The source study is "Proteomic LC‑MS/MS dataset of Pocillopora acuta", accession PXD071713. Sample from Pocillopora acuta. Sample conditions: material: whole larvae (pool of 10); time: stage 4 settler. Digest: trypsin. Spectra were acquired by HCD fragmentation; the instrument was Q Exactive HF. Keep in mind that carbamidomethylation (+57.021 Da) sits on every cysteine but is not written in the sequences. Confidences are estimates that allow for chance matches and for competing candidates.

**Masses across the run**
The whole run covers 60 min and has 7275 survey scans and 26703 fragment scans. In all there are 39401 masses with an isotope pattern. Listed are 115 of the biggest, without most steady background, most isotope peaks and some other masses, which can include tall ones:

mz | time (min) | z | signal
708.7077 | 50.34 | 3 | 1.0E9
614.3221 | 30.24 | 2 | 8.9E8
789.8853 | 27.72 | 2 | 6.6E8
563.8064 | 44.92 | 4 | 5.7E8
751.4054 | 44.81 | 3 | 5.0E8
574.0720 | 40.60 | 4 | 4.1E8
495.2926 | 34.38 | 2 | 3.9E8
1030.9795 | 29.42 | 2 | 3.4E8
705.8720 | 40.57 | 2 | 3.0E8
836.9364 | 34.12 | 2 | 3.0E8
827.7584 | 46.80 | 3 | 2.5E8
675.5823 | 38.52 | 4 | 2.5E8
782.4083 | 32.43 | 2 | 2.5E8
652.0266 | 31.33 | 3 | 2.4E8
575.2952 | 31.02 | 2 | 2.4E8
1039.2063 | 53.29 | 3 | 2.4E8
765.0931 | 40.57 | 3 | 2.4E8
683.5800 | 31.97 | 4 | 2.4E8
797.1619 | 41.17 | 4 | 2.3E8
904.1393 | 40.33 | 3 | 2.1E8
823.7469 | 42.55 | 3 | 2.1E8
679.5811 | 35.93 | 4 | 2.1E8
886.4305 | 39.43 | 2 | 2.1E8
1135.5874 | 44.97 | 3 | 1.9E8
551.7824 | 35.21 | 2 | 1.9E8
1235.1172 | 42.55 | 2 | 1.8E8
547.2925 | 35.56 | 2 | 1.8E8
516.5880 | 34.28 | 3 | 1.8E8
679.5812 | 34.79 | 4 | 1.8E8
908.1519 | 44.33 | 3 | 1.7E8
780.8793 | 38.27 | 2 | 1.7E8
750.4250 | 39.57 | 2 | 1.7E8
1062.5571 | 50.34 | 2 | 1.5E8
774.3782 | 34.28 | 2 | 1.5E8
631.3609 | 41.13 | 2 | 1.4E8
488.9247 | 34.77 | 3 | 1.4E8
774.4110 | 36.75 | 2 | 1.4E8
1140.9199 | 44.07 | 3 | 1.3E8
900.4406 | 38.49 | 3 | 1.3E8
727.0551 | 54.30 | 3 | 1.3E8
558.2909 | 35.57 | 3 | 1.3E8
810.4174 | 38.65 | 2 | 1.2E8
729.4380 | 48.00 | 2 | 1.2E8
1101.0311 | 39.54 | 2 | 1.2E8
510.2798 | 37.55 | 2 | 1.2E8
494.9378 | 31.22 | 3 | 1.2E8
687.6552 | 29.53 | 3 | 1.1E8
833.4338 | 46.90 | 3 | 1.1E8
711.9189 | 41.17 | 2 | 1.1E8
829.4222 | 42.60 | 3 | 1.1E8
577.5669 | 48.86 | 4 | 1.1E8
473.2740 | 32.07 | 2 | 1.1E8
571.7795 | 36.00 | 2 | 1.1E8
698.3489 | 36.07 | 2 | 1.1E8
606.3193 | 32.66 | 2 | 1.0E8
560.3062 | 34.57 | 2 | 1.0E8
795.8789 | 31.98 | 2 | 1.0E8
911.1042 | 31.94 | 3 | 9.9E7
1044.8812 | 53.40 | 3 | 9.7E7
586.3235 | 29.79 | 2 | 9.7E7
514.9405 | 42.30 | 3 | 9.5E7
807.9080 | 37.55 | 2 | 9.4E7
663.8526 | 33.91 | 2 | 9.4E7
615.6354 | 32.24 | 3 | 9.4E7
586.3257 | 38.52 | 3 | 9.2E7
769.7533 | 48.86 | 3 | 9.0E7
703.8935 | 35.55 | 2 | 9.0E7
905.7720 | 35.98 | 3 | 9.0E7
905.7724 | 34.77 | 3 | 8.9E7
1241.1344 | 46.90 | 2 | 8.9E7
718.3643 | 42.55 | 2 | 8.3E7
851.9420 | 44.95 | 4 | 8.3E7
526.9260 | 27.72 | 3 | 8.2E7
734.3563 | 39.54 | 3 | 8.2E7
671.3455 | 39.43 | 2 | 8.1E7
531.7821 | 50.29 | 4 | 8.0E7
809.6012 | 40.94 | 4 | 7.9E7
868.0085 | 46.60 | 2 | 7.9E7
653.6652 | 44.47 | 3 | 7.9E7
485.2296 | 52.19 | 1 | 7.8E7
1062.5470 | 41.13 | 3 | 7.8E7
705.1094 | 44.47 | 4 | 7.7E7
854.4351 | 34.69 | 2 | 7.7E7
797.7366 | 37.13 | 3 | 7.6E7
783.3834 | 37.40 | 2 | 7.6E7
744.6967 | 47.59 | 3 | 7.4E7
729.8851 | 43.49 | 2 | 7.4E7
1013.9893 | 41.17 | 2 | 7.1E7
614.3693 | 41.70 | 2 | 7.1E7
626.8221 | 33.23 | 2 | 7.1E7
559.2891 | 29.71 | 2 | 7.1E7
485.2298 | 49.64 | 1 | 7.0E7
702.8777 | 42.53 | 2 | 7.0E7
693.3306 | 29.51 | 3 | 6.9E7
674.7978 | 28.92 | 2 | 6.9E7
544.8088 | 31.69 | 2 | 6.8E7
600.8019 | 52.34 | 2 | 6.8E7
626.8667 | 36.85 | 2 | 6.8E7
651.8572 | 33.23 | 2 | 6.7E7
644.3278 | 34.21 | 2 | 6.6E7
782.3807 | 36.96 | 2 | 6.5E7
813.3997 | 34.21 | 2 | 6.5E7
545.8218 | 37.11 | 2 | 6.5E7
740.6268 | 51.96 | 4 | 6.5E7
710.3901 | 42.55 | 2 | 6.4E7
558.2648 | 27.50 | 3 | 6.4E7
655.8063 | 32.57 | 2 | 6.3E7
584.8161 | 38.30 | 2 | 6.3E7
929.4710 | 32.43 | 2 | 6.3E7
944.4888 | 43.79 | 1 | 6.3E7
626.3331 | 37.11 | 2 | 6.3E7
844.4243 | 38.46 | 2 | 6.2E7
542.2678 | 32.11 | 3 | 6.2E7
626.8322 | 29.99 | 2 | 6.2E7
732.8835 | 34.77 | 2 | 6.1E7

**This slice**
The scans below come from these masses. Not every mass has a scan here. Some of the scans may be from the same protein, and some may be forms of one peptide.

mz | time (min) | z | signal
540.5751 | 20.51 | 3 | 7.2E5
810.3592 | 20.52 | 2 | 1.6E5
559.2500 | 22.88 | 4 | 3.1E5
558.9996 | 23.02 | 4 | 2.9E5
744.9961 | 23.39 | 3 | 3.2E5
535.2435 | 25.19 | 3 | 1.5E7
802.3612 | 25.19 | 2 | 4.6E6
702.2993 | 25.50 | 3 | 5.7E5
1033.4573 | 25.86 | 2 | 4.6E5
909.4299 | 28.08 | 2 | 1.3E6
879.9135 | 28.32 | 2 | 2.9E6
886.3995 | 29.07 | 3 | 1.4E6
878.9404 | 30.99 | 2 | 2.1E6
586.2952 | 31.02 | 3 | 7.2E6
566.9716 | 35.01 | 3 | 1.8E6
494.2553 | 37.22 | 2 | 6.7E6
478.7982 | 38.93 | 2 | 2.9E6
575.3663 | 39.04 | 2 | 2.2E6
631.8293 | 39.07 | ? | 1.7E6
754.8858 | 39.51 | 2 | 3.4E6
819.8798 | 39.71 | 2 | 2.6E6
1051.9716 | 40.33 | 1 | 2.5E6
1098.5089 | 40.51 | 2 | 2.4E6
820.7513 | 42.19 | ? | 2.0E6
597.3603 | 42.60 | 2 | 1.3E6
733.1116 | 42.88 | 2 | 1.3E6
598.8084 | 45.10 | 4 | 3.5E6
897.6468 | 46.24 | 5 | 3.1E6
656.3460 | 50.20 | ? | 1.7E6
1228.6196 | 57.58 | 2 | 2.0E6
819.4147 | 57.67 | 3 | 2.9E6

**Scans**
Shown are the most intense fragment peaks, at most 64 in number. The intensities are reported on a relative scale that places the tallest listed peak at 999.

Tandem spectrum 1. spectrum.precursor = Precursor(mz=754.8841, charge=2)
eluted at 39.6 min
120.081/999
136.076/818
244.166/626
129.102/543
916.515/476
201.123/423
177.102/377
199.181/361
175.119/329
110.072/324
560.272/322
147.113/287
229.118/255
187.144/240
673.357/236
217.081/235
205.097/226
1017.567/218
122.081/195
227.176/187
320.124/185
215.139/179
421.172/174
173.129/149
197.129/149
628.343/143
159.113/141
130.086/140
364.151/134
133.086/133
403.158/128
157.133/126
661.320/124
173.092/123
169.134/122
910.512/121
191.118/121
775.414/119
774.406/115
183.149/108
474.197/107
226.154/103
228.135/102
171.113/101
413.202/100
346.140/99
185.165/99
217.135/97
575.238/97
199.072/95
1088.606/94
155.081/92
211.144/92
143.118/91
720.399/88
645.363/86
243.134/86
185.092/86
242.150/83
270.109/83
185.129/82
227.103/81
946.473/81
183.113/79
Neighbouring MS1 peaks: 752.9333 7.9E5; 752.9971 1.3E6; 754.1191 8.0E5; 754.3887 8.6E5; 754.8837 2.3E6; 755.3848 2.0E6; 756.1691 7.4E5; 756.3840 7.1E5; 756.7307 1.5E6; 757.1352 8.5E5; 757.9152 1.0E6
Marked peaks: 120.081 Imm-F, 129.102 y1-H2O, 130.086 y1-NH3, 147.113 y1, 177.102 a2, 205.097 b2, 226.154 y2-H2O, 244.166 y2, 320.124 b3, 346.140 FDT-H2O internal, 364.151 FDT internal, 403.158 b4-H2O, 413.202 PVSE internal, 421.172 b4, 474.197 b5-H2O, 560.272 PVSEF internal, 673.357 PVSEFI internal, 720.399 y6, 916.515 y8, 1017.567 y9, 1088.606 y10
Peptide call: GFDTATPVSEFIPK
Estimated confidence: 0.99
Could also be: n/a
Protein: Oxaloacetate tautomerase FAHD1, mitochondrial (pdam_00015020, A0A3M6TRQ0, Pocillopora damicornis)

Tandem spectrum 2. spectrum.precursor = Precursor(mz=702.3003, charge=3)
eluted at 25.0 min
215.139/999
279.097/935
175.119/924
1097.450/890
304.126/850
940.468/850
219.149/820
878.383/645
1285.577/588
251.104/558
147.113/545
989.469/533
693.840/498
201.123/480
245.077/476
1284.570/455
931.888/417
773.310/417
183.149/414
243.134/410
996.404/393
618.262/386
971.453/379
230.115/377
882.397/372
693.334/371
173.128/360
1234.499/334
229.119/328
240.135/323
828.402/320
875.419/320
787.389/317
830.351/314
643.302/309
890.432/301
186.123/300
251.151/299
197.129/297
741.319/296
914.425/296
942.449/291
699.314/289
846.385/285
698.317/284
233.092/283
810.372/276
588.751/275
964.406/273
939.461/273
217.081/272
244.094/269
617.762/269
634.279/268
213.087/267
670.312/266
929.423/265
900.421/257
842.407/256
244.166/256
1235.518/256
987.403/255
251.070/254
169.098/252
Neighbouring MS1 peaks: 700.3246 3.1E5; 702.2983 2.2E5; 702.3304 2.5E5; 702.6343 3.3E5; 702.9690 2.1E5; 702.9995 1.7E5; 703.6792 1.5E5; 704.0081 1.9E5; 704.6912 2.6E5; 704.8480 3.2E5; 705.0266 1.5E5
Marked peaks: 175.119 y1, 215.139 a2, 243.134 b2, 617.762 y10 2+, 618.262 y10 2+ isotope, 931.888 y16 2+, 987.403 y17-H2O 2+, 996.404 y17 2+, 1097.450 y9, 1234.499 y10
Peptide call: LEGSSAYYHGGPCDLYCR
Estimated confidence: 0.80
Could also be: none of these, 0.20
Protein: Uncharacterized protein (pdam_00008000, A0A3M6U4M1, Pocillopora damicornis), if the peptide is right

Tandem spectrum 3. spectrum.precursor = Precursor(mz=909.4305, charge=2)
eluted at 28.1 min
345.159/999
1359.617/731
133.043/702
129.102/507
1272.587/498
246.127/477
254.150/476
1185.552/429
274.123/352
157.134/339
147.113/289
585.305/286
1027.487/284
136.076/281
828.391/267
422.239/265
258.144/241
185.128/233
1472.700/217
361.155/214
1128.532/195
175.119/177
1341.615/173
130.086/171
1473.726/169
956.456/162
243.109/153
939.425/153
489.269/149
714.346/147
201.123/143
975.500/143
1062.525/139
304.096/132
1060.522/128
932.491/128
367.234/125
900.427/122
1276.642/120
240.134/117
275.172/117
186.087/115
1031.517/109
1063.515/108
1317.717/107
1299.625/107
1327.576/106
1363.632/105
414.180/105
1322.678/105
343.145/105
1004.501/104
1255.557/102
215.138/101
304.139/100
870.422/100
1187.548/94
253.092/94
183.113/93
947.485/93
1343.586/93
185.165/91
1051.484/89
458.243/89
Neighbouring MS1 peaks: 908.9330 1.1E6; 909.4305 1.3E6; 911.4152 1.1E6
Marked peaks: 129.102 y1-H2O, 130.086 y1-NH3, 133.043 Imm-C(cam), 136.076 Imm-Y, 147.113 y1, 157.134 a2, 183.113 LS-H2O internal, 185.128 b2, 201.123 LS internal, 243.109 QN internal, 246.127 IC-CO internal, 258.144 y2-NH3, 274.123 IC internal, 275.172 y2, 343.145 CLS-H2O internal, 345.159 b3, 361.155 CLS internal, 422.239 y3, 458.243 b4, 585.305 y4, 714.346 y5, 828.391 y6, 939.425 y7-NH3, 956.456 y7, 1027.487 y8, 1128.532 y9, 1185.552 y10, 1255.557 y11-NH3, 1272.587 y11, 1341.615 y12-H2O, 1359.617 y12, 1472.700 y13
Peptide call: AICLSSGTAQNEYFQK as its M+1 isotope
Estimated confidence: 0.99
Could also be: n/a
Protein: Uncharacterized protein (pdam_00008000, A0A3M6U4M1, Pocillopora damicornis)

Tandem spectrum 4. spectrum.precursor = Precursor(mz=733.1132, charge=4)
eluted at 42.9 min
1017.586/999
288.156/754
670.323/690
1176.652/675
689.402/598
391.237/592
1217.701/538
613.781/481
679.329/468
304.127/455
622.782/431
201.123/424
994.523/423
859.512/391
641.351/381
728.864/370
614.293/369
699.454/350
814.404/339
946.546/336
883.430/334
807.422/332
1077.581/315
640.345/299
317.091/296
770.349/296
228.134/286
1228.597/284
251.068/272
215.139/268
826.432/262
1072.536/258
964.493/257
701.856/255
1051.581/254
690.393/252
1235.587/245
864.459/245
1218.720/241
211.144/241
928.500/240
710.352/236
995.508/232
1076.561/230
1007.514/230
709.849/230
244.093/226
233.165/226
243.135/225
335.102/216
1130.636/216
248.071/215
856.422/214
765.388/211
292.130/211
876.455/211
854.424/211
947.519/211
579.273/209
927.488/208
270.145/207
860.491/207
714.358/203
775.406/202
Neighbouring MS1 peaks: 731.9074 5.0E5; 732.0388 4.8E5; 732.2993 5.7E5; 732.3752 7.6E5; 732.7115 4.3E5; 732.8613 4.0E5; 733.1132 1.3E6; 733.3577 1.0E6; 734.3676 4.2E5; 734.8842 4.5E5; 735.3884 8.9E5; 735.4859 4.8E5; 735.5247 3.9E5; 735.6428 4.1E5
Marked peaks: 228.134 GLG internal, 391.237 y3, 579.273 b10 2+, 613.781 b11-H2O 2+, 622.782 b11 2+, 670.323 b12-H2O 2+, 679.329 b12 2+, 689.402 y7, 728.864 b13 2+, 859.512 y9, 946.546 y10
Peptide call: SHQTGREDVFSLVYSM[+15.9949]ESGLGGLAPFK as its M+1 isotope
Estimated confidence: 0.90
Could also be: n/a
Protein: Uncharacterized protein (pdam_00008000, A0A3M6U4M1, Pocillopora damicornis)

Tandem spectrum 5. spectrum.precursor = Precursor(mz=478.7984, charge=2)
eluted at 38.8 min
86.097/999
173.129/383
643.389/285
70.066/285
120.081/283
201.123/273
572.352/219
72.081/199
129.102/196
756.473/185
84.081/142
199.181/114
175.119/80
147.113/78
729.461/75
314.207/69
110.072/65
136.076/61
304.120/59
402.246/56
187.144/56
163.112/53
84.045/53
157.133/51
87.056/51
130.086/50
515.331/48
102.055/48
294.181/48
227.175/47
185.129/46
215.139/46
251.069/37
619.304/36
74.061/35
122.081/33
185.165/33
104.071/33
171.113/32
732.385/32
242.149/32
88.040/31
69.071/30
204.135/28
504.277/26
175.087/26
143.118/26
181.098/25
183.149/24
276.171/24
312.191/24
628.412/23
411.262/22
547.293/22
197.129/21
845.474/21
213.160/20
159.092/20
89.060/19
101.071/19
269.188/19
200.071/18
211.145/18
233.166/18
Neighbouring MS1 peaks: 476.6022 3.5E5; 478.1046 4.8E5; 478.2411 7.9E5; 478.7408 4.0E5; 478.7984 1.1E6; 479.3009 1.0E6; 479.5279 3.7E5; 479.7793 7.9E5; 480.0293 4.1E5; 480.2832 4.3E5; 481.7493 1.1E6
Marked peaks: 86.097 Imm-L/I, 87.056 Imm-N, 143.118 GL-CO internal, 157.133 LA-CO internal, 171.113 GL internal, 173.129 a2, 175.119 y1, 185.129 LA internal, 199.181 LL-CO internal, 201.123 b2, 227.175 LL internal, 242.149 LAG internal, 314.207 b3, 402.246 y3, 515.331 y4, 572.352 y5, 643.389 y6, 756.473 y7
Peptide call: SLLAGLLNR
Estimated confidence: 0.99
Could also be: n/a
Protein: G protein-coupled receptor kinase (pdam_00008088, A0A3M6UDE7, Pocillopora damicornis)
Looks chimeric with: FKVDGIPTLVILDGKDGK (4+, m/z 479.53): 147.113 y1, 204.135 y2, 276.171 b2, 504.277 y5, 619.304 y6, 732.385 y7, 845.474 y8

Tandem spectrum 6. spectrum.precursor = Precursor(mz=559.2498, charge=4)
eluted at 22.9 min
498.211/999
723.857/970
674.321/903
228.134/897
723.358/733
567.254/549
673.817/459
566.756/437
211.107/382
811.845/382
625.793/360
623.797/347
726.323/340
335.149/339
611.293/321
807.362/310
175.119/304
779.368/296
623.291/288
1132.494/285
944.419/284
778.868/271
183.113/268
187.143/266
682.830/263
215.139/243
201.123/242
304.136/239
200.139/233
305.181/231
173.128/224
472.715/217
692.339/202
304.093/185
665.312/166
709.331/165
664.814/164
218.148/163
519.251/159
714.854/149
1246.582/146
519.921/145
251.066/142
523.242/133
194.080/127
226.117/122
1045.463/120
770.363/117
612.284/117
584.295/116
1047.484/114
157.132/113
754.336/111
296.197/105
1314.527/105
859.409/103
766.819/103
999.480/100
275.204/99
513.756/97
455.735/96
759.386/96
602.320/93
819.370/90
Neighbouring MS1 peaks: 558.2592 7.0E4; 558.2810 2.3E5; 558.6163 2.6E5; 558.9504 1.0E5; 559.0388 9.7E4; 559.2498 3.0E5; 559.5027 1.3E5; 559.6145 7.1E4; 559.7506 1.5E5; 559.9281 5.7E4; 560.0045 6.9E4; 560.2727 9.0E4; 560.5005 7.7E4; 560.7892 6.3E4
Marked peaks: 175.119 y1, 335.149 y2, 498.211 y3, 584.295 b6-H2O, 602.320 b6, 611.293 y4, 625.793 b12 2+, 665.312 b13-H2O 2+, 674.321 b13 2+, 726.323 y5, 754.336 b14 2+, 811.845 b15 2+, 999.480 b9
Peptide call: KLEGSSAYYHGGPCDLYCR as its M+1 isotope
Estimated confidence: 0.99
Could also be: n/a
Protein: Uncharacterized protein (pdam_00008000, A0A3M6U4M1, Pocillopora damicornis)

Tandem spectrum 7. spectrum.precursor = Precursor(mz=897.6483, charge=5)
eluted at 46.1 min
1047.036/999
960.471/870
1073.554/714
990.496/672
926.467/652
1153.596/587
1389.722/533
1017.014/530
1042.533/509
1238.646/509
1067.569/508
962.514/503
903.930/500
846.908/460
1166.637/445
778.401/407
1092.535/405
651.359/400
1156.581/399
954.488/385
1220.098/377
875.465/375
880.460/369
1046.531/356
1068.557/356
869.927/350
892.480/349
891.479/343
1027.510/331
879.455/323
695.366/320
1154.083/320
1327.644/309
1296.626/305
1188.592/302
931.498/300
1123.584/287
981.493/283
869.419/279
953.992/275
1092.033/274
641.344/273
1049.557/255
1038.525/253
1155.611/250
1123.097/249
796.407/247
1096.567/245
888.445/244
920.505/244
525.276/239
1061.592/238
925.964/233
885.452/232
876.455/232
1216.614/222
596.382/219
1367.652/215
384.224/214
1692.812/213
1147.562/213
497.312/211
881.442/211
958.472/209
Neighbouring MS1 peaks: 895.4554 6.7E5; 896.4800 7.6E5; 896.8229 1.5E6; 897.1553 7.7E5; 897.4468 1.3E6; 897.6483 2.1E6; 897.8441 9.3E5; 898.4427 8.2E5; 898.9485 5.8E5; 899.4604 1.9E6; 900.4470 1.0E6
Marked peaks: 525.276 b10-H2O 2+, 651.359 y5, 695.366 y11 2+, 879.455 y7, 880.460 y14 2+, 920.505 b9, 953.992 y15 2+, 954.488 y15 2+ isotope, 1027.510 y16 2+, 1042.533 y8, 1049.557 b10-H2O, 1067.569 b10, 1092.033 y17 2+, 1092.535 y17 2+ isotope, 1147.562 b32 3+, 1155.611 y9, 1166.637 b11, 1220.098 y20 2+, 1327.644 y22 2+, 1389.722 y11
Peptide call: LPAHFGPLSFVFTGSGNVSQGAQEM[+15.9949]FQELPHIYVEPHELR as its M+2 isotope
Estimated confidence: 0.85
Could also be: none of these, 0.15
Protein: Uncharacterized protein (pdam_00004957, A0A3M6UVF6, Pocillopora damicornis)

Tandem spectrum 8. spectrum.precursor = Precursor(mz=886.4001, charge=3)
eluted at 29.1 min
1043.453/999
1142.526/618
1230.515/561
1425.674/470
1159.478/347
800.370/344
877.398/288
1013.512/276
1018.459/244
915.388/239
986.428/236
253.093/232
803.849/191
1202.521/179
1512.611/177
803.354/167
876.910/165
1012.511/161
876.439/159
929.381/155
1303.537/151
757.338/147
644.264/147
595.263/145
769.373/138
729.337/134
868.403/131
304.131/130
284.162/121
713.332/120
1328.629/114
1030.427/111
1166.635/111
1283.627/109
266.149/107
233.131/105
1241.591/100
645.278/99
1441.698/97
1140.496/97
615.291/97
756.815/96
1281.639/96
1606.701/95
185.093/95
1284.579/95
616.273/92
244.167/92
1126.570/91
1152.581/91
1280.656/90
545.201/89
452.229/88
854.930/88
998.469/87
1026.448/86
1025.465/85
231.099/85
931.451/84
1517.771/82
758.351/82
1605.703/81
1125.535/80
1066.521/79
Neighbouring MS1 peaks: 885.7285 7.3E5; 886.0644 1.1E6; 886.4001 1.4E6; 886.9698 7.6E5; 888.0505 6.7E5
Marked peaks: 803.354 y14 2+, 803.849 y14 2+ isotope, 1018.459 y9, 1605.703 y14, 1606.701 y14 isotope
Peptide call: GTNCEVQIFPCDSKPCLNGAACR as its M+3 isotope
Estimated confidence: 0.45
Could also be: none of these, 0.55
Protein: Uncharacterized protein (pdam_00008000, A0A3M6U4M1, Pocillopora damicornis), if the peptide is right

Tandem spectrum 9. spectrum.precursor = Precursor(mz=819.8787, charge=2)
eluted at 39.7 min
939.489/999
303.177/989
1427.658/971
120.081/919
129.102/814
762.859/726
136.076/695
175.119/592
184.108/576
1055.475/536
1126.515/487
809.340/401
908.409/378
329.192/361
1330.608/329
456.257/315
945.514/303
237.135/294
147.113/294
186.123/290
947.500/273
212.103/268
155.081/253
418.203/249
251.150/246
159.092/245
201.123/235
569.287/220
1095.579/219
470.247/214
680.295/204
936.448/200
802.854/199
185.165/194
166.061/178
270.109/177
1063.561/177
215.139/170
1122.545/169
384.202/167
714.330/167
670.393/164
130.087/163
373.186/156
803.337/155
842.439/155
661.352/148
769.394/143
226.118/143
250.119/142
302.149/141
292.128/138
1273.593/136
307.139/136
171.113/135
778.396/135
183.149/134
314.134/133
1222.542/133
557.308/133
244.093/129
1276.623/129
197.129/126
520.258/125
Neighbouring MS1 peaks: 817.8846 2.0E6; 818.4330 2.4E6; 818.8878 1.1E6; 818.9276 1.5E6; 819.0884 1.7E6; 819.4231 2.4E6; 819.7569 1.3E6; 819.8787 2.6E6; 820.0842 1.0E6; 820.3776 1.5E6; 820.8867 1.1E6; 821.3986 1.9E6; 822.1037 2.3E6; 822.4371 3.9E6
Marked peaks: 120.081 Imm-F, 155.081 PG internal, 175.119 y1, 184.108 a2, 212.103 b2, 244.093 DQ internal, 292.128 b3-NH3, 302.149 PGF internal, 303.177 y2, 373.186 PGFA internal, 418.203 y3, 520.258 PGFAF internal, 680.295 y5, 714.330 y12 2+, 762.859 y13 2+, 809.340 y6, 908.409 y7, 1055.475 y8, 1126.515 y9, 1273.593 y10, 1330.608 y11, 1427.658 y12
Peptide call: NPPGFAFVEFDDQR
Estimated confidence: 0.99
Could also be: n/a
Protein: RRM domain-containing protein (pdam_00020806, A0A3M6UCW4, Pocillopora damicornis)

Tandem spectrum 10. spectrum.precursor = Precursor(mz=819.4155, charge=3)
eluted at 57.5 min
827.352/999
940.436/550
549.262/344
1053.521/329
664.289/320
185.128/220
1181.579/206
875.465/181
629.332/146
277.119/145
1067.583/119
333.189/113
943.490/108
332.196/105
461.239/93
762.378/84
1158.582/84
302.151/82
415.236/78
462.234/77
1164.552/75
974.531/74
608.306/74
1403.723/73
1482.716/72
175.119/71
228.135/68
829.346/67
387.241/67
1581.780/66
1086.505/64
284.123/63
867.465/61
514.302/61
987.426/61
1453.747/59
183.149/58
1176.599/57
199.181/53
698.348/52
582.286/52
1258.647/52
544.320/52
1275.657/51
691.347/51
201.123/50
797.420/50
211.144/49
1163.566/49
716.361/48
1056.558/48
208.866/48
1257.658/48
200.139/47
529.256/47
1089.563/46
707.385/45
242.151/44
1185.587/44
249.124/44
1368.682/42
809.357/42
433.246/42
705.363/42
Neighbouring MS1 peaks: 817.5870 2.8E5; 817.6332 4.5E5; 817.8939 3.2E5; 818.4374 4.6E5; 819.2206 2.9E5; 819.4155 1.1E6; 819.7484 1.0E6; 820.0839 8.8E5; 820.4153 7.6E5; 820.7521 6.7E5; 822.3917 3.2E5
Marked peaks: 175.119 y1, 185.128 b2, 200.139 VQ-CO internal, 228.135 VQ internal, 242.151 QL internal, 249.124 FE-CO internal, 277.119 FE internal, 302.151 PFG internal, 332.196 b3, 333.189 y3, 415.236 PFGI internal, 433.246 a4, 461.239 b4, 462.234 y4, 514.302 PFGIV internal, 549.262 y5, 582.286 y10-H2O 2+, 629.332 PFGIVD internal, 664.289 y6, 705.363 b6, 762.378 b7, 827.352 y7, 875.465 b8, 940.436 y8, 974.531 b9, 1053.521 y9, 1089.563 b10, 1158.582 b11-H2O, 1163.566 y10-H2O, 1164.552 y10-NH3, 1176.599 b11, 1181.579 y10, 1257.658 b12-H2O, 1275.657 b12, 1403.723 b13, 1482.716 y13, 1581.780 y14
Peptide call: AIFEPFGIVDSVQLIYDSETGR
Estimated confidence: 0.99
Could also be: n/a
Protein: RRM domain-containing protein (pdam_00017023, A0A3M6V2W1, Pocillopora damicornis)

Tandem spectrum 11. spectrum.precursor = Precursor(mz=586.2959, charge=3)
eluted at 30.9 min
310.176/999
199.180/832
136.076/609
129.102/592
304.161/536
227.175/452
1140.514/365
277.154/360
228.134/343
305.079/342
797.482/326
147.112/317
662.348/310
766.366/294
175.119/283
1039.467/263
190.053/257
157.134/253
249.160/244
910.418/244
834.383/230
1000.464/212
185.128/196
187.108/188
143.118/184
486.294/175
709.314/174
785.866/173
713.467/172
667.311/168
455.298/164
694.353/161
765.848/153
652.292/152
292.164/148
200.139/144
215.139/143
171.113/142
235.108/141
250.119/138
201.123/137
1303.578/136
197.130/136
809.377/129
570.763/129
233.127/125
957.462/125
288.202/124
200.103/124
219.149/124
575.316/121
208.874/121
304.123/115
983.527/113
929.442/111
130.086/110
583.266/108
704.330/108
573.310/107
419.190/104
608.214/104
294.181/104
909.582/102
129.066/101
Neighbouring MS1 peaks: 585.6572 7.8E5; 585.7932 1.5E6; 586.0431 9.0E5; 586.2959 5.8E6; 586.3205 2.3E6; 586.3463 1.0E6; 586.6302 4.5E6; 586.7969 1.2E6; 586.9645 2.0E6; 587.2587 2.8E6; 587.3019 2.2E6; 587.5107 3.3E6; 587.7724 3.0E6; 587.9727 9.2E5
Marked peaks: 136.076 Imm-Y, 175.119 y1, 199.180 a2, 227.175 b2, 304.161 y2, 419.190 y3, 570.763 y9 2+, 652.292 y10 2+, 694.353 y5, 709.314 y11 2+, 809.377 y6, 910.418 y7, 1039.467 y8, 1140.514 y9, 1303.578 y10
Peptide call: LLLNYTETDFKDER
Estimated confidence: 0.99
Could also be: n/a
Protein: GST N-terminal domain-containing protein (PMEA_00024158, A0AAU9XK25, Pocillopora meandrina)

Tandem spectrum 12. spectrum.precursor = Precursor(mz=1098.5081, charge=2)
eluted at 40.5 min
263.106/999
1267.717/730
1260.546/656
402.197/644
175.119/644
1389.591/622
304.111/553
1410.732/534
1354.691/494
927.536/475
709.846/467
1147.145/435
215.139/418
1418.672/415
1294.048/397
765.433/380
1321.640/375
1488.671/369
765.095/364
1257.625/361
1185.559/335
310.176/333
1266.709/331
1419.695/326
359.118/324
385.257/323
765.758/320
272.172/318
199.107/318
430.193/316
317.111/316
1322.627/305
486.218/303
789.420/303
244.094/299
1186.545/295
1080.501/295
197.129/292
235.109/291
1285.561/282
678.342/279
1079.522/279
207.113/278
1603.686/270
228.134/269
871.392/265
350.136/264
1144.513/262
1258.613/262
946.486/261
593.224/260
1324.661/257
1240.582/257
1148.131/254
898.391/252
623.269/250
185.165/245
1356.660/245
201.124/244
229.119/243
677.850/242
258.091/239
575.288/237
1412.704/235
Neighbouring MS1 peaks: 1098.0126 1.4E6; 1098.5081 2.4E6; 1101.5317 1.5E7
Marked peaks: 197.129 b2-H2O, 215.139 b2, 623.269 y5, 871.392 y7, 1260.546 y10, 1389.591 y11, 1488.671 y12, 1603.686 y13
Peptide call: LTLTYDVEYPETFSEEMK as its M+1 isotope
Estimated confidence: 0.90
Could also be: n/a
Protein: G protein-coupled receptor kinase (pdam_00008088, A0A3M6UDE7, Pocillopora damicornis)

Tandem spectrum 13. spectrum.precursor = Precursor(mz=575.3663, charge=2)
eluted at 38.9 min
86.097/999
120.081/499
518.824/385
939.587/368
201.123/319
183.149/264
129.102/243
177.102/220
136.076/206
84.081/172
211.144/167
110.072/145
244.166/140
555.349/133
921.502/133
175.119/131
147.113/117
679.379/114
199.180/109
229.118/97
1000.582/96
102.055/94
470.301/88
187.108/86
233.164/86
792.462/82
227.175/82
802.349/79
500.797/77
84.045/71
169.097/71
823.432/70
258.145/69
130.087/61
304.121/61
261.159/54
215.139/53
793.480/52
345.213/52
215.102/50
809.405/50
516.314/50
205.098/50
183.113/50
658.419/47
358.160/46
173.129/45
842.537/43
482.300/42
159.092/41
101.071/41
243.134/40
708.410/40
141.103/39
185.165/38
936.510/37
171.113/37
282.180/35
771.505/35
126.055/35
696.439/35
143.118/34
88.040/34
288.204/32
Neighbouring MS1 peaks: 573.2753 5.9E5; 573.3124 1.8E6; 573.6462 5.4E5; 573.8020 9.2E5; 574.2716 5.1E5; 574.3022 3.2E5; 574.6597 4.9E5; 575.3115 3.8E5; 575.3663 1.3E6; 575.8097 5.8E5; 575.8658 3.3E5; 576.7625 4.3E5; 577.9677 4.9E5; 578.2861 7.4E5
Marked peaks: 84.081 Imm-K-NH3, 86.097 Imm-L/I, 129.102 y1-H2O, 130.087 y1-NH3, 147.113 y1, 183.149 a2, 211.144 b2, 244.166 y2, 282.180 PAI internal, 345.213 y3, 470.301 y9 2+, 482.300 PAISL internal, 518.824 y10 2+, 658.419 y6, 771.505 y7, 842.537 y8, 939.587 y9
Peptide call: LPPAISLITPK
Estimated confidence: 0.99
Could also be: n/a
Protein: SEA domain-containing protein (pdam_00019599, A0A3M6U4T1, Pocillopora damicornis)

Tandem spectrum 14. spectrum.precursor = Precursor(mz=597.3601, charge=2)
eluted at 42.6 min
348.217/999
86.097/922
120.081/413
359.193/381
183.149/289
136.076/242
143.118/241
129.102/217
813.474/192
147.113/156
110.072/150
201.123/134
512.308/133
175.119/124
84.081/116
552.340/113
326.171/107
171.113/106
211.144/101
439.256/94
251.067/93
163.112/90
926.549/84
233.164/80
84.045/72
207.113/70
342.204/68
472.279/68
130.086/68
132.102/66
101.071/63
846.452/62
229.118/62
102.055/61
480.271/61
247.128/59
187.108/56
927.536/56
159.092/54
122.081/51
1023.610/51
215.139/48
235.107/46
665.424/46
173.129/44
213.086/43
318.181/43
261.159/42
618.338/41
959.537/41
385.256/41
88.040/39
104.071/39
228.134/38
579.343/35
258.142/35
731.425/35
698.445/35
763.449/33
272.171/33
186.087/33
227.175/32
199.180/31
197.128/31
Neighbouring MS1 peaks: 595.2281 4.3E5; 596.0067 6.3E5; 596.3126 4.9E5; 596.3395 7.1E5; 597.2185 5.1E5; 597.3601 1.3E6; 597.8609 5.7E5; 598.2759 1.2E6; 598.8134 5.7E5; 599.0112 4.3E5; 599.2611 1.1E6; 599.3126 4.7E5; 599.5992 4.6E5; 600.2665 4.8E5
Marked peaks: 84.081 Imm-K-NH3, 86.097 Imm-L/I, 88.040 Imm-D, 129.102 y1-H2O, 130.086 y1-NH3, 143.118 a2, 147.113 y1, 171.113 b2, 326.171 PID internal, 342.204 IDL internal, 359.193 y3, 439.256 PIDL internal, 472.279 y4, 512.308 y9 2+, 552.340 PIDLL internal, 665.424 PIDLLI internal, 698.445 y6, 813.474 y7, 926.549 y8, 1023.610 y9
Peptide call: AVPIDLLIPDK
Estimated confidence: 0.99
Could also be: n/a
Protein: Uncharacterized protein (pdam_00004957, A0A3M6UVF6, Pocillopora damicornis)

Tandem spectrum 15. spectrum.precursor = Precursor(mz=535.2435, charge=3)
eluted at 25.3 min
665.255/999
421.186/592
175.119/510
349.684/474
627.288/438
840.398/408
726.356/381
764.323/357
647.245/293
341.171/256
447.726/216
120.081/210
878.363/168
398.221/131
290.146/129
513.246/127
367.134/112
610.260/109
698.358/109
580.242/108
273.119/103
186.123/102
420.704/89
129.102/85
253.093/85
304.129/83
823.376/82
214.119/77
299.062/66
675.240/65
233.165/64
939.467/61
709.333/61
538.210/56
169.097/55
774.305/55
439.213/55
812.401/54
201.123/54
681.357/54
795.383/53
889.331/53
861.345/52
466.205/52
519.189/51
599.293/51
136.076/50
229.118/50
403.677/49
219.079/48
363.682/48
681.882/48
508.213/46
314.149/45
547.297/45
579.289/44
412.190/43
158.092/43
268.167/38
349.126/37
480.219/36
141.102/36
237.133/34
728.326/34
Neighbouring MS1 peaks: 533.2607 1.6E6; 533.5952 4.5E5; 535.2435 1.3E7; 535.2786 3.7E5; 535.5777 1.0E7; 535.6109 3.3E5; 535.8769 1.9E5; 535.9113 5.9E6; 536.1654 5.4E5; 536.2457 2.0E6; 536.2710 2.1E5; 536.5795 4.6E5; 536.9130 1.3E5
Marked peaks: 120.081 Imm-F, 158.092 y1-NH3, 175.119 y1, 186.123 NV-CO internal, 201.123 VE-CO internal, 214.119 NV internal, 229.118 VE internal, 233.165 a2, 253.093 HD internal, 273.119 y2-NH3, 290.146 y2, 314.149 b5 2+, 363.682 b6 2+, 367.134 HDN internal, 398.221 b3, 412.190 b7-NH3 2+, 420.704 b7 2+, 421.186 y3, 466.205 HDNV internal, 480.219 y8-H2O 2+, 513.246 b4, 519.189 y4-NH3, 599.293 a5, 610.260 b5-NH3, 627.288 b5, 647.245 y5-H2O, 665.255 y5, 698.358 a6, 709.333 b6-NH3, 726.356 b6, 764.323 y6, 812.401 a7, 823.376 b7-NH3, 840.398 b7, 861.345 y7-NH3, 878.363 y7, 939.467 b8
Peptide call: FLHDNVNVEDMDR
Estimated confidence: 0.99
Could also be: n/a
Protein: Uncharacterized protein (PMEA_00032127, A0AAU9XVS9, Pocillopora meandrina)

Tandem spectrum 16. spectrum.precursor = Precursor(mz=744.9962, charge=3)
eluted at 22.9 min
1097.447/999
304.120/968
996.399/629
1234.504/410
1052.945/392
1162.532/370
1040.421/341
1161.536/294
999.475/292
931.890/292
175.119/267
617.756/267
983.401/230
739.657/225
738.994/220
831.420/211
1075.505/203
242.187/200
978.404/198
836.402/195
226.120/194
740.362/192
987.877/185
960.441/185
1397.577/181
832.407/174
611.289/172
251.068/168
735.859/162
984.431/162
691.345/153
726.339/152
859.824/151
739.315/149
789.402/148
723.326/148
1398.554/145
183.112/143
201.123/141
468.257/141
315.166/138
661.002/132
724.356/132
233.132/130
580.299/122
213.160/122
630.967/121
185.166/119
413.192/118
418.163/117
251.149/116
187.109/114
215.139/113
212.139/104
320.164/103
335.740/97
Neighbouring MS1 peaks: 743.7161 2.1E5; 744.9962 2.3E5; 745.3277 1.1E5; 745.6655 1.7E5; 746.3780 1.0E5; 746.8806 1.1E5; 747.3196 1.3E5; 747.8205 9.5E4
Marked peaks: 175.119 y1, 242.187 b2, 611.289 y4, 617.756 y10 2+, 738.994 precursor-H2O 3+, 739.315 precursor-NH3 3+, 836.402 b8, 931.890 y16 2+, 983.401 y7, 987.877 y17-NH3 2+, 996.399 y17 2+, 999.475 b9, 1040.421 y8, 1052.945 y18 2+, 1097.447 y9, 1234.504 y10, 1397.577 y11
Peptide call: KLEGSSAYYHGGPCDLYCR
Estimated confidence: 0.99
Could also be: n/a
Protein: Uncharacterized protein (pdam_00008000, A0A3M6U4M1, Pocillopora damicornis)

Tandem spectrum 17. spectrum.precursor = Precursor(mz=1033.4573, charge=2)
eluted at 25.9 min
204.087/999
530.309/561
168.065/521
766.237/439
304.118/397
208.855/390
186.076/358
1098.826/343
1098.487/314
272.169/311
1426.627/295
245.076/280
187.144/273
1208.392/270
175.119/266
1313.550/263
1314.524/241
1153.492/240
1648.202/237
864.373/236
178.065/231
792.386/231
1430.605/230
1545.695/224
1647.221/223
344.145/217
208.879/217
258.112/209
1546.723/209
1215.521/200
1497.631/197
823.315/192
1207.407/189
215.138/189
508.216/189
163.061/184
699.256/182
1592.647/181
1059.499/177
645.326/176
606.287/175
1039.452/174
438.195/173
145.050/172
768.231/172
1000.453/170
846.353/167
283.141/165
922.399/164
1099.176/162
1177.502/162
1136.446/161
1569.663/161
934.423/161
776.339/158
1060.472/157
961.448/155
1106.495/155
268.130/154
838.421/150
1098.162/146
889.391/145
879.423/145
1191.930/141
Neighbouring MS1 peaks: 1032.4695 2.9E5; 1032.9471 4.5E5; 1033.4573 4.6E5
Marked peaks: 187.144 a2, 215.138 b2, 508.216 y4, 823.315 y7, 922.399 y8, 1592.647 y13
Peptide call: TLGEAYNTYEVAEDSNCK as its M+2 isotope
Estimated confidence: 0.55
Could also be: none of these, 0.45
Protein: Uncharacterized protein (pdam_00008000, A0A3M6U4M1, Pocillopora damicornis), if the peptide is right

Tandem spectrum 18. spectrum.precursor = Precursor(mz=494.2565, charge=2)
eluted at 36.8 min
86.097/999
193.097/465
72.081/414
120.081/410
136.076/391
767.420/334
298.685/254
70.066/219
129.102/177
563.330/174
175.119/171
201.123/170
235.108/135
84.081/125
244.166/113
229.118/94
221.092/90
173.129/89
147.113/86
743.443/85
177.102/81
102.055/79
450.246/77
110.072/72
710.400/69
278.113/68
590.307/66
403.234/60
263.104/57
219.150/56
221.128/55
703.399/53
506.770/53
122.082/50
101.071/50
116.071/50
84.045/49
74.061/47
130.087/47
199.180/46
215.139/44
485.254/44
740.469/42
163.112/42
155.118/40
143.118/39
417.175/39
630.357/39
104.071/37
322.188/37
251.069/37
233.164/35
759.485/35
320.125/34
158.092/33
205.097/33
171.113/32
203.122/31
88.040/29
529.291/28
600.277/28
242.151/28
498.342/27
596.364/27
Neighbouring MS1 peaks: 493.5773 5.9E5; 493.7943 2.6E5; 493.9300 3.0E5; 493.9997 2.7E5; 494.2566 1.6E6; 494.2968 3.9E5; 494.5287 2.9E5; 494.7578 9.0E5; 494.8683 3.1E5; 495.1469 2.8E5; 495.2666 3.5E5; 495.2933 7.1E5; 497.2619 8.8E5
Marked peaks: 84.045 Imm-Q-NH3, 86.097 Imm-L/I, 101.071 Imm-Q, 120.081 Imm-F, 136.076 Imm-Y, 158.092 y1-NH3, 175.119 y1, 177.102 GF-CO internal, 193.097 a2, 205.097 GF internal, 221.092 b2, 242.151 LQ internal, 278.113 b3, 322.188 y2, 450.246 y3, 485.254 precursor-H2O 2+, 563.330 y4, 710.400 y5, 767.420 y6
Peptide call: GYGFLQFR
Estimated confidence: 0.99
Could also be: n/a
Protein: RRM domain-containing protein (pdam_00017023, A0A3M6V2W1, Pocillopora damicornis)

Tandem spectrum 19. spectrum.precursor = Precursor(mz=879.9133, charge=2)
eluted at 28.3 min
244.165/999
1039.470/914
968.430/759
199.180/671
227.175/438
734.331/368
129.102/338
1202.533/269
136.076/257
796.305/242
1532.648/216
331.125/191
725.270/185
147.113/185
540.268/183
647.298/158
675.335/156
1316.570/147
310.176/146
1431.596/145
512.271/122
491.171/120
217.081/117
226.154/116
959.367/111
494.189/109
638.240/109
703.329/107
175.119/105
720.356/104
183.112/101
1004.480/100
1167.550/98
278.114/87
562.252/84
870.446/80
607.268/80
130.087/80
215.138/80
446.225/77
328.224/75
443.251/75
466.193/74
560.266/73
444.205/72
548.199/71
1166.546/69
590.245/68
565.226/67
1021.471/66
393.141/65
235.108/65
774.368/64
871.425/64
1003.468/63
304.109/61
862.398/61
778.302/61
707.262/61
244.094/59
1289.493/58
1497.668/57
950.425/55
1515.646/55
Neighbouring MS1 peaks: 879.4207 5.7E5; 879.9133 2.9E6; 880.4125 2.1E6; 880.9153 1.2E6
Marked peaks: 129.102 y1-H2O, 130.087 y1-NH3, 136.076 Imm-Y, 147.113 y1, 199.180 a2, 215.138 LT internal, 217.081 TD internal, 226.154 y2-H2O, 227.175 b2, 235.108 YA internal, 244.165 y2, 278.114 NY internal, 328.224 b3, 331.125 TDN internal, 393.141 DNY internal, 443.251 b4, 444.205 LTDN internal, 446.225 y4, 494.189 TDNY internal, 540.268 b5-NH3, 560.266 y5, 647.298 y6, 703.329 b6-NH3, 720.356 b6, 734.331 y7, 774.368 b7-NH3, 950.425 y9-H2O, 968.430 y9, 1039.470 y10, 1202.533 y11, 1316.570 y12, 1431.596 y13, 1515.646 b14, 1532.648 y14
Peptide call: LLTDNYASFSSNSDPK
Estimated confidence: 0.99
Could also be: n/a
Protein: Uncharacterized protein (pdam_00008000, A0A3M6U4M1, Pocillopora damicornis)

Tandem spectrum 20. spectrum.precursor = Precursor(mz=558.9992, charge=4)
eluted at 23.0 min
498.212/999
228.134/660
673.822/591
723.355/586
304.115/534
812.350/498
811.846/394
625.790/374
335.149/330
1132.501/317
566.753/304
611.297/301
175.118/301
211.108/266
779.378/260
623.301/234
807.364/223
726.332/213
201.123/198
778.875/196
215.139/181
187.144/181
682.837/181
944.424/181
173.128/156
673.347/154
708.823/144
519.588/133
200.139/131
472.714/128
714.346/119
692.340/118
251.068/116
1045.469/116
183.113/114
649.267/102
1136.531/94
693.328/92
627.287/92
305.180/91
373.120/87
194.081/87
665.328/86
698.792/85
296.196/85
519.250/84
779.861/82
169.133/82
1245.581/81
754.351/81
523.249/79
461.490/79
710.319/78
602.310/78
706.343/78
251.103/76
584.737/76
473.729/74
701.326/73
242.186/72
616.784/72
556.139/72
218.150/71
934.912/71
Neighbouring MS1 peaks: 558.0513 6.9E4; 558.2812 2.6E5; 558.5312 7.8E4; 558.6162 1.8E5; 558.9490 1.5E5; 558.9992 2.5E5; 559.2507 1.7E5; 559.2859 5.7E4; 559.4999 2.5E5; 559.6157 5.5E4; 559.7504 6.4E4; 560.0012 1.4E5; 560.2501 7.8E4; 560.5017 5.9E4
The same neutral mass as scan 16, at another charge and at about the same time. Recurring here: scan 16's b2, y1 and y4.
Marked peaks: 175.118 y1, 242.186 b2, 335.149 y2, 498.212 y3, 602.310 b6, 611.297 y4, 616.784 b12-H2O 2+, 625.790 b12 2+, 649.267 PCDLY internal, 673.347 b7, 726.332 y5, 811.846 b15 2+, 812.350 b15 2+ isotope, 1136.531 b10
Peptide call: KLEGSSAYYHGGPCDLYCR
Estimated confidence: 0.99
Could also be: n/a
Protein: Uncharacterized protein (pdam_00008000, A0A3M6U4M1, Pocillopora damicornis)
Looks chimeric with: VQVTLSTHDCGGLSAK (3+, m/z 558.28): 218.150 y2, 228.134 b2, 305.180 y3, 692.340 y7, 807.364 y8, 944.424 y9, 1045.469 y10, 1132.501 y11, 1245.581 y12

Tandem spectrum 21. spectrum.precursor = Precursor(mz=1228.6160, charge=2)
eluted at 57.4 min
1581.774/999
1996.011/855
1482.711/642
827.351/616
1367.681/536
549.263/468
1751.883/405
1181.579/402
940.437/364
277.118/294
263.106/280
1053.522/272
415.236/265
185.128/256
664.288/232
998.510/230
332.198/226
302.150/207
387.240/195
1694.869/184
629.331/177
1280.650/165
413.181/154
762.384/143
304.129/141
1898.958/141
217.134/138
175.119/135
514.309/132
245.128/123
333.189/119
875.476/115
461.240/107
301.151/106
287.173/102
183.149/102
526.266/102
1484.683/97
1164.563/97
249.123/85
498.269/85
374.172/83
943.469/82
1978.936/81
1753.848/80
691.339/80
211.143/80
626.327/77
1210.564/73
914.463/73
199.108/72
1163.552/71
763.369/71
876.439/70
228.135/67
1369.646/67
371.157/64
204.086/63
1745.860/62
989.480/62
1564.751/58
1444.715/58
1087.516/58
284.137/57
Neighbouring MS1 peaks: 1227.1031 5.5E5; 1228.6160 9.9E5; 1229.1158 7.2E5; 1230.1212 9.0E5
The same neutral mass as scan 10, at another charge and at about the same time. Shared peaks include that scan's y5, y6, y7, y8, y9, y10, y13 and y14.
Marked peaks: 175.119 y1, 185.128 b2, 217.134 PF-CO internal, 228.135 VQ internal, 245.128 PF internal, 249.123 FE-CO internal, 277.118 FE internal, 302.150 PFG internal, 332.198 b3, 333.189 y3, 374.172 FEP internal, 415.236 PFGI internal, 461.240 b4, 549.263 y5, 629.331 PFGIVD internal, 664.288 y6, 762.384 b7, 827.351 y7, 875.476 b8, 876.439 y16 2+, 940.437 y8, 998.510 y18 2+, 1053.522 y9, 1164.563 y10-NH3, 1181.579 y10, 1280.650 y11, 1367.681 y12, 1482.711 y13, 1564.751 y14-NH3, 1581.774 y14, 1694.869 y15, 1751.883 y16, 1898.958 y17, 1996.011 y18
Peptide call: AIFEPFGIVDSVQLIYDSETGR
Estimated confidence: 0.99
Could also be: n/a
Protein: RRM domain-containing protein (pdam_00017023, A0A3M6V2W1, Pocillopora damicornis)

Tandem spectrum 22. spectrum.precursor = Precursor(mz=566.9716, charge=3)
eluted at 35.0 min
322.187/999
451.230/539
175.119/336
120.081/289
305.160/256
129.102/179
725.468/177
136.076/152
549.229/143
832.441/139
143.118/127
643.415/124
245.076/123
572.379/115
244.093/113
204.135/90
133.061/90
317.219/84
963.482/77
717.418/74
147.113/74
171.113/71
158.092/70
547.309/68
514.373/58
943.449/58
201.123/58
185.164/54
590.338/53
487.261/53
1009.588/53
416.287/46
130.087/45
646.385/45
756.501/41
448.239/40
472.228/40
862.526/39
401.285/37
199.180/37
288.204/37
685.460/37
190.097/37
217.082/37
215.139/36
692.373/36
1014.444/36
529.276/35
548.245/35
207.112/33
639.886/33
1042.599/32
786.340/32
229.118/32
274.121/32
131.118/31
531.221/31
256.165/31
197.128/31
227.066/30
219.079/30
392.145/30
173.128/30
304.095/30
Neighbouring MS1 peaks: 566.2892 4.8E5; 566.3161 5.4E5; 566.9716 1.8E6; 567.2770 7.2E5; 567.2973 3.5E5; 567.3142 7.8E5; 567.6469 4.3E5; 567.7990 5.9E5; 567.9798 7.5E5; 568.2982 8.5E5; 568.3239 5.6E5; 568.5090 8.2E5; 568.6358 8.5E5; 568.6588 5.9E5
Marked peaks: 129.102 y1-H2O, 130.087 y1-NH3, 136.076 Imm-Y, 147.113 y1, 204.135 y2, 227.066 b2-NH3, 244.093 b2, 317.219 y3, 416.287 y4, 572.379 y6, 590.338 y11 2+, 685.460 y7, 786.340 b6, 1014.444 b8, 1042.599 y10
Peptide call: DQIYHEVELGVVIGK
Estimated confidence: 0.99
Could also be: n/a
Protein: Oxaloacetate tautomerase FAHD1, mitochondrial (pdam_00015020, A0A3M6TRQ0, Pocillopora damicornis)

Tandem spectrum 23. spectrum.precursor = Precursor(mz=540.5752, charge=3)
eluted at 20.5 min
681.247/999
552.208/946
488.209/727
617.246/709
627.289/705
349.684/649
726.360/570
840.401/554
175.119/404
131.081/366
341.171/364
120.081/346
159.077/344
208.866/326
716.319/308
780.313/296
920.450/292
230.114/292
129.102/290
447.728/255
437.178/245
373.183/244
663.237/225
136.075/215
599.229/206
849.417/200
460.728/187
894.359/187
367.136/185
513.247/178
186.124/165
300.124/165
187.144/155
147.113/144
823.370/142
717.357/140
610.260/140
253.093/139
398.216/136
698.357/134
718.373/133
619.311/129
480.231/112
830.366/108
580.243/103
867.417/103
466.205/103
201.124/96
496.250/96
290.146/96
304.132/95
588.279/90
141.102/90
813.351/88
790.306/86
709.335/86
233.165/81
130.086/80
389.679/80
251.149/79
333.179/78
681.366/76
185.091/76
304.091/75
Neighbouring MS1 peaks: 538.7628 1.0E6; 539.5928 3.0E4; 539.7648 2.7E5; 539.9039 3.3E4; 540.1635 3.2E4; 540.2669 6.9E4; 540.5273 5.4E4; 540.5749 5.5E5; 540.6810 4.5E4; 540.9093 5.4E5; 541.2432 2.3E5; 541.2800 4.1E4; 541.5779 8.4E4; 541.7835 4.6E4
Against scan 15, this peptide measures about 16.00 Da heavier. The peaks in common include that scan's b3, b4, b5, b6, b7, y1 and y2. Shifted by that mass: that scan's y3 to 437.178, y5 to 681.247, y6 to 780.313, y7 to 894.359.
Marked peaks: 120.081 Imm-F, 175.119 y1, 233.165 a2, 251.149 LH internal, 253.093 HD internal, 290.146 y2, 367.136 HDN internal, 373.183 y3-CH4SO, 398.216 b3, 437.178 y3, 466.205 HDNV internal, 488.209 y8-H2O 2+, 513.247 b4, 552.208 y4, 610.260 b5-NH3, 627.289 b5, 663.237 y5-H2O, 681.247 y5, 698.357 a6, 709.335 b6-NH3, 716.319 y6-CH4SO, 726.360 b6, 780.313 y6, 823.370 b7-NH3, 830.366 y7-CH4SO, 840.401 b7, 894.359 y7
Peptide call: FLHDNVNVEDM[+15.9949]DR
Estimated confidence: 0.99
Could also be: n/a
Protein: Uncharacterized protein (PMEA_00032127, A0AAU9XVS9, Pocillopora meandrina)

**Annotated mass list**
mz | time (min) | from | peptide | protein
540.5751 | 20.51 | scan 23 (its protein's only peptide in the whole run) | FLHDNVNVEDM[+15.9949]DR | Uncharacterized protein (A0AAU9XVS9) (rests on one peptide)
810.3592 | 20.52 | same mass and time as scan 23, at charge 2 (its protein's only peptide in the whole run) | FLHDNVNVEDM[+15.9949]DR | Uncharacterized protein (A0AAU9XVS9) (rests on one peptide)
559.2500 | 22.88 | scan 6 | KLEGSSAYYHGGPCDLYCR as its M+1 isotope | Uncharacterized protein (A0A3M6U4M1)
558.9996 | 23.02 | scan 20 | KLEGSSAYYHGGPCDLYCR | Uncharacterized protein (A0A3M6U4M1)
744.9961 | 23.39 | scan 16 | KLEGSSAYYHGGPCDLYCR | Uncharacterized protein (A0A3M6U4M1)
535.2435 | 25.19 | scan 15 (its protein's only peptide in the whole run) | FLHDNVNVEDMDR | Uncharacterized protein (A0AAU9XVS9) (rests on one peptide)
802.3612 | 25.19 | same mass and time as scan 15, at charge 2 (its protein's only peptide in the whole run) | FLHDNVNVEDMDR | Uncharacterized protein (A0AAU9XVS9) (rests on one peptide)
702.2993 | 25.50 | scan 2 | LEGSSAYYHGGPCDLYCR (uncertain) | Uncharacterized protein (A0A3M6U4M1), if the peptide is right
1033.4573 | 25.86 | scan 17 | TLGEAYNTYEVAEDSNCK as its M+2 isotope (uncertain) | Uncharacterized protein (A0A3M6U4M1), if the peptide is right
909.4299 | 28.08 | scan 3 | AICLSSGTAQNEYFQK as its M+1 isotope | Uncharacterized protein (A0A3M6U4M1)
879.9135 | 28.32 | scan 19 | LLTDNYASFSSNSDPK | Uncharacterized protein (A0A3M6U4M1)
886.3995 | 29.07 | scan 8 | GTNCEVQIFPCDSKPCLNGAACR as its M+3 isotope (only a guess) | Uncharacterized protein (A0A3M6U4M1), if the peptide is right
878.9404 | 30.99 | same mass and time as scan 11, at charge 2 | LLLNYTETDFKDER | GST N-terminal domain-containing protein (A0AAU9XK25)
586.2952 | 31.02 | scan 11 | LLLNYTETDFKDER | GST N-terminal domain-containing protein (A0AAU9XK25)
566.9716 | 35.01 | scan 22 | DQIYHEVELGVVIGK | Oxaloacetate tautomerase FAHD1, mitochondrial (A0A3M6TRQ0)
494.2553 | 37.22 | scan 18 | GYGFLQFR | RRM domain-containing protein (A0A3M6V2W1)
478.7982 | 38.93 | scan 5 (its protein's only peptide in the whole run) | SLLAGLLNR | G protein-coupled receptor kinase (A0A3M6UDE7) (rests on one peptide)
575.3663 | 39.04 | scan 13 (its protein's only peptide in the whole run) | LPPAISLITPK | SEA domain-containing protein (A0A3M6U4T1) (rests on one peptide)
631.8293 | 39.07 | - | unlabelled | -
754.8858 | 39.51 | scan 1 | GFDTATPVSEFIPK | Oxaloacetate tautomerase FAHD1, mitochondrial (A0A3M6TRQ0)
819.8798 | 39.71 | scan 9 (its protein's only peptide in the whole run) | NPPGFAFVEFDDQR | RRM domain-containing protein (A0A3M6UCW4) (rests on one peptide)
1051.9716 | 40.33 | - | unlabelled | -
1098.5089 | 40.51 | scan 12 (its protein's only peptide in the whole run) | LTLTYDVEYPETFSEEMK as its M+1 isotope | G protein-coupled receptor kinase (A0A3M6UDE7) (rests on one peptide)
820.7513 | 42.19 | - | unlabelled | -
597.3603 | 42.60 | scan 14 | AVPIDLLIPDK | Uncharacterized protein (A0A3M6UVF6)
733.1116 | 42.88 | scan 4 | SHQTGREDVFSLVYSM[+15.9949]ESGLGGLAPFK as its M+1 isotope | Uncharacterized protein (A0A3M6U4M1)
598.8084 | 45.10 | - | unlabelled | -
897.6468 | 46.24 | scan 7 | LPAHFGPLSFVFTGSGNVSQGAQEM[+15.9949]FQELPHIYVEPHELR as its M+2 isotope | Uncharacterized protein (A0A3M6UVF6)
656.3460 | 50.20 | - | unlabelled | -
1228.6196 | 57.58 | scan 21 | AIFEPFGIVDSVQLIYDSETGR | RRM domain-containing protein (A0A3M6V2W1)
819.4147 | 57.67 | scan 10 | AIFEPFGIVDSVQLIYDSETGR | RRM domain-containing protein (A0A3M6V2W1)

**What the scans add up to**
- Scans 1 and 22: 2 peptides of Oxaloacetate tautomerase FAHD1, mitochondrial (pdam_00015020, A0A3M6TRQ0, Pocillopora damicornis). These scans cover residues 64-78 and 125-138 of its 428 residues.
- Scans 3, 4, 6, 16, 19 and 20: 4 peptides of Uncharacterized protein (pdam_00008000, A0A3M6U4M1, Pocillopora damicornis). These scans cover residues 285-311, 589-607, 1314-1329 and 1373-1388 of its 2030 residues. Scans 2, 8 and 17 may belong here too.
- Scans 5 and 12: 2 peptides of G protein-coupled receptor kinase (pdam_00008088, A0A3M6UDE7, Pocillopora damicornis). These scans cover residues 419-445 of its 699 residues.
- Scans 7 and 14: 2 peptides of Uncharacterized protein (pdam_00004957, A0A3M6UVF6, Pocillopora damicornis). These scans cover residues 135-145 and 251-290 of its 977 residues.
- Scans 10, 18 and 21: 2 peptides of RRM domain-containing protein (pdam_00017023, A0A3M6V2W1, Pocillopora damicornis). These scans cover residues 315-336 and 339-346 of its 550 residues.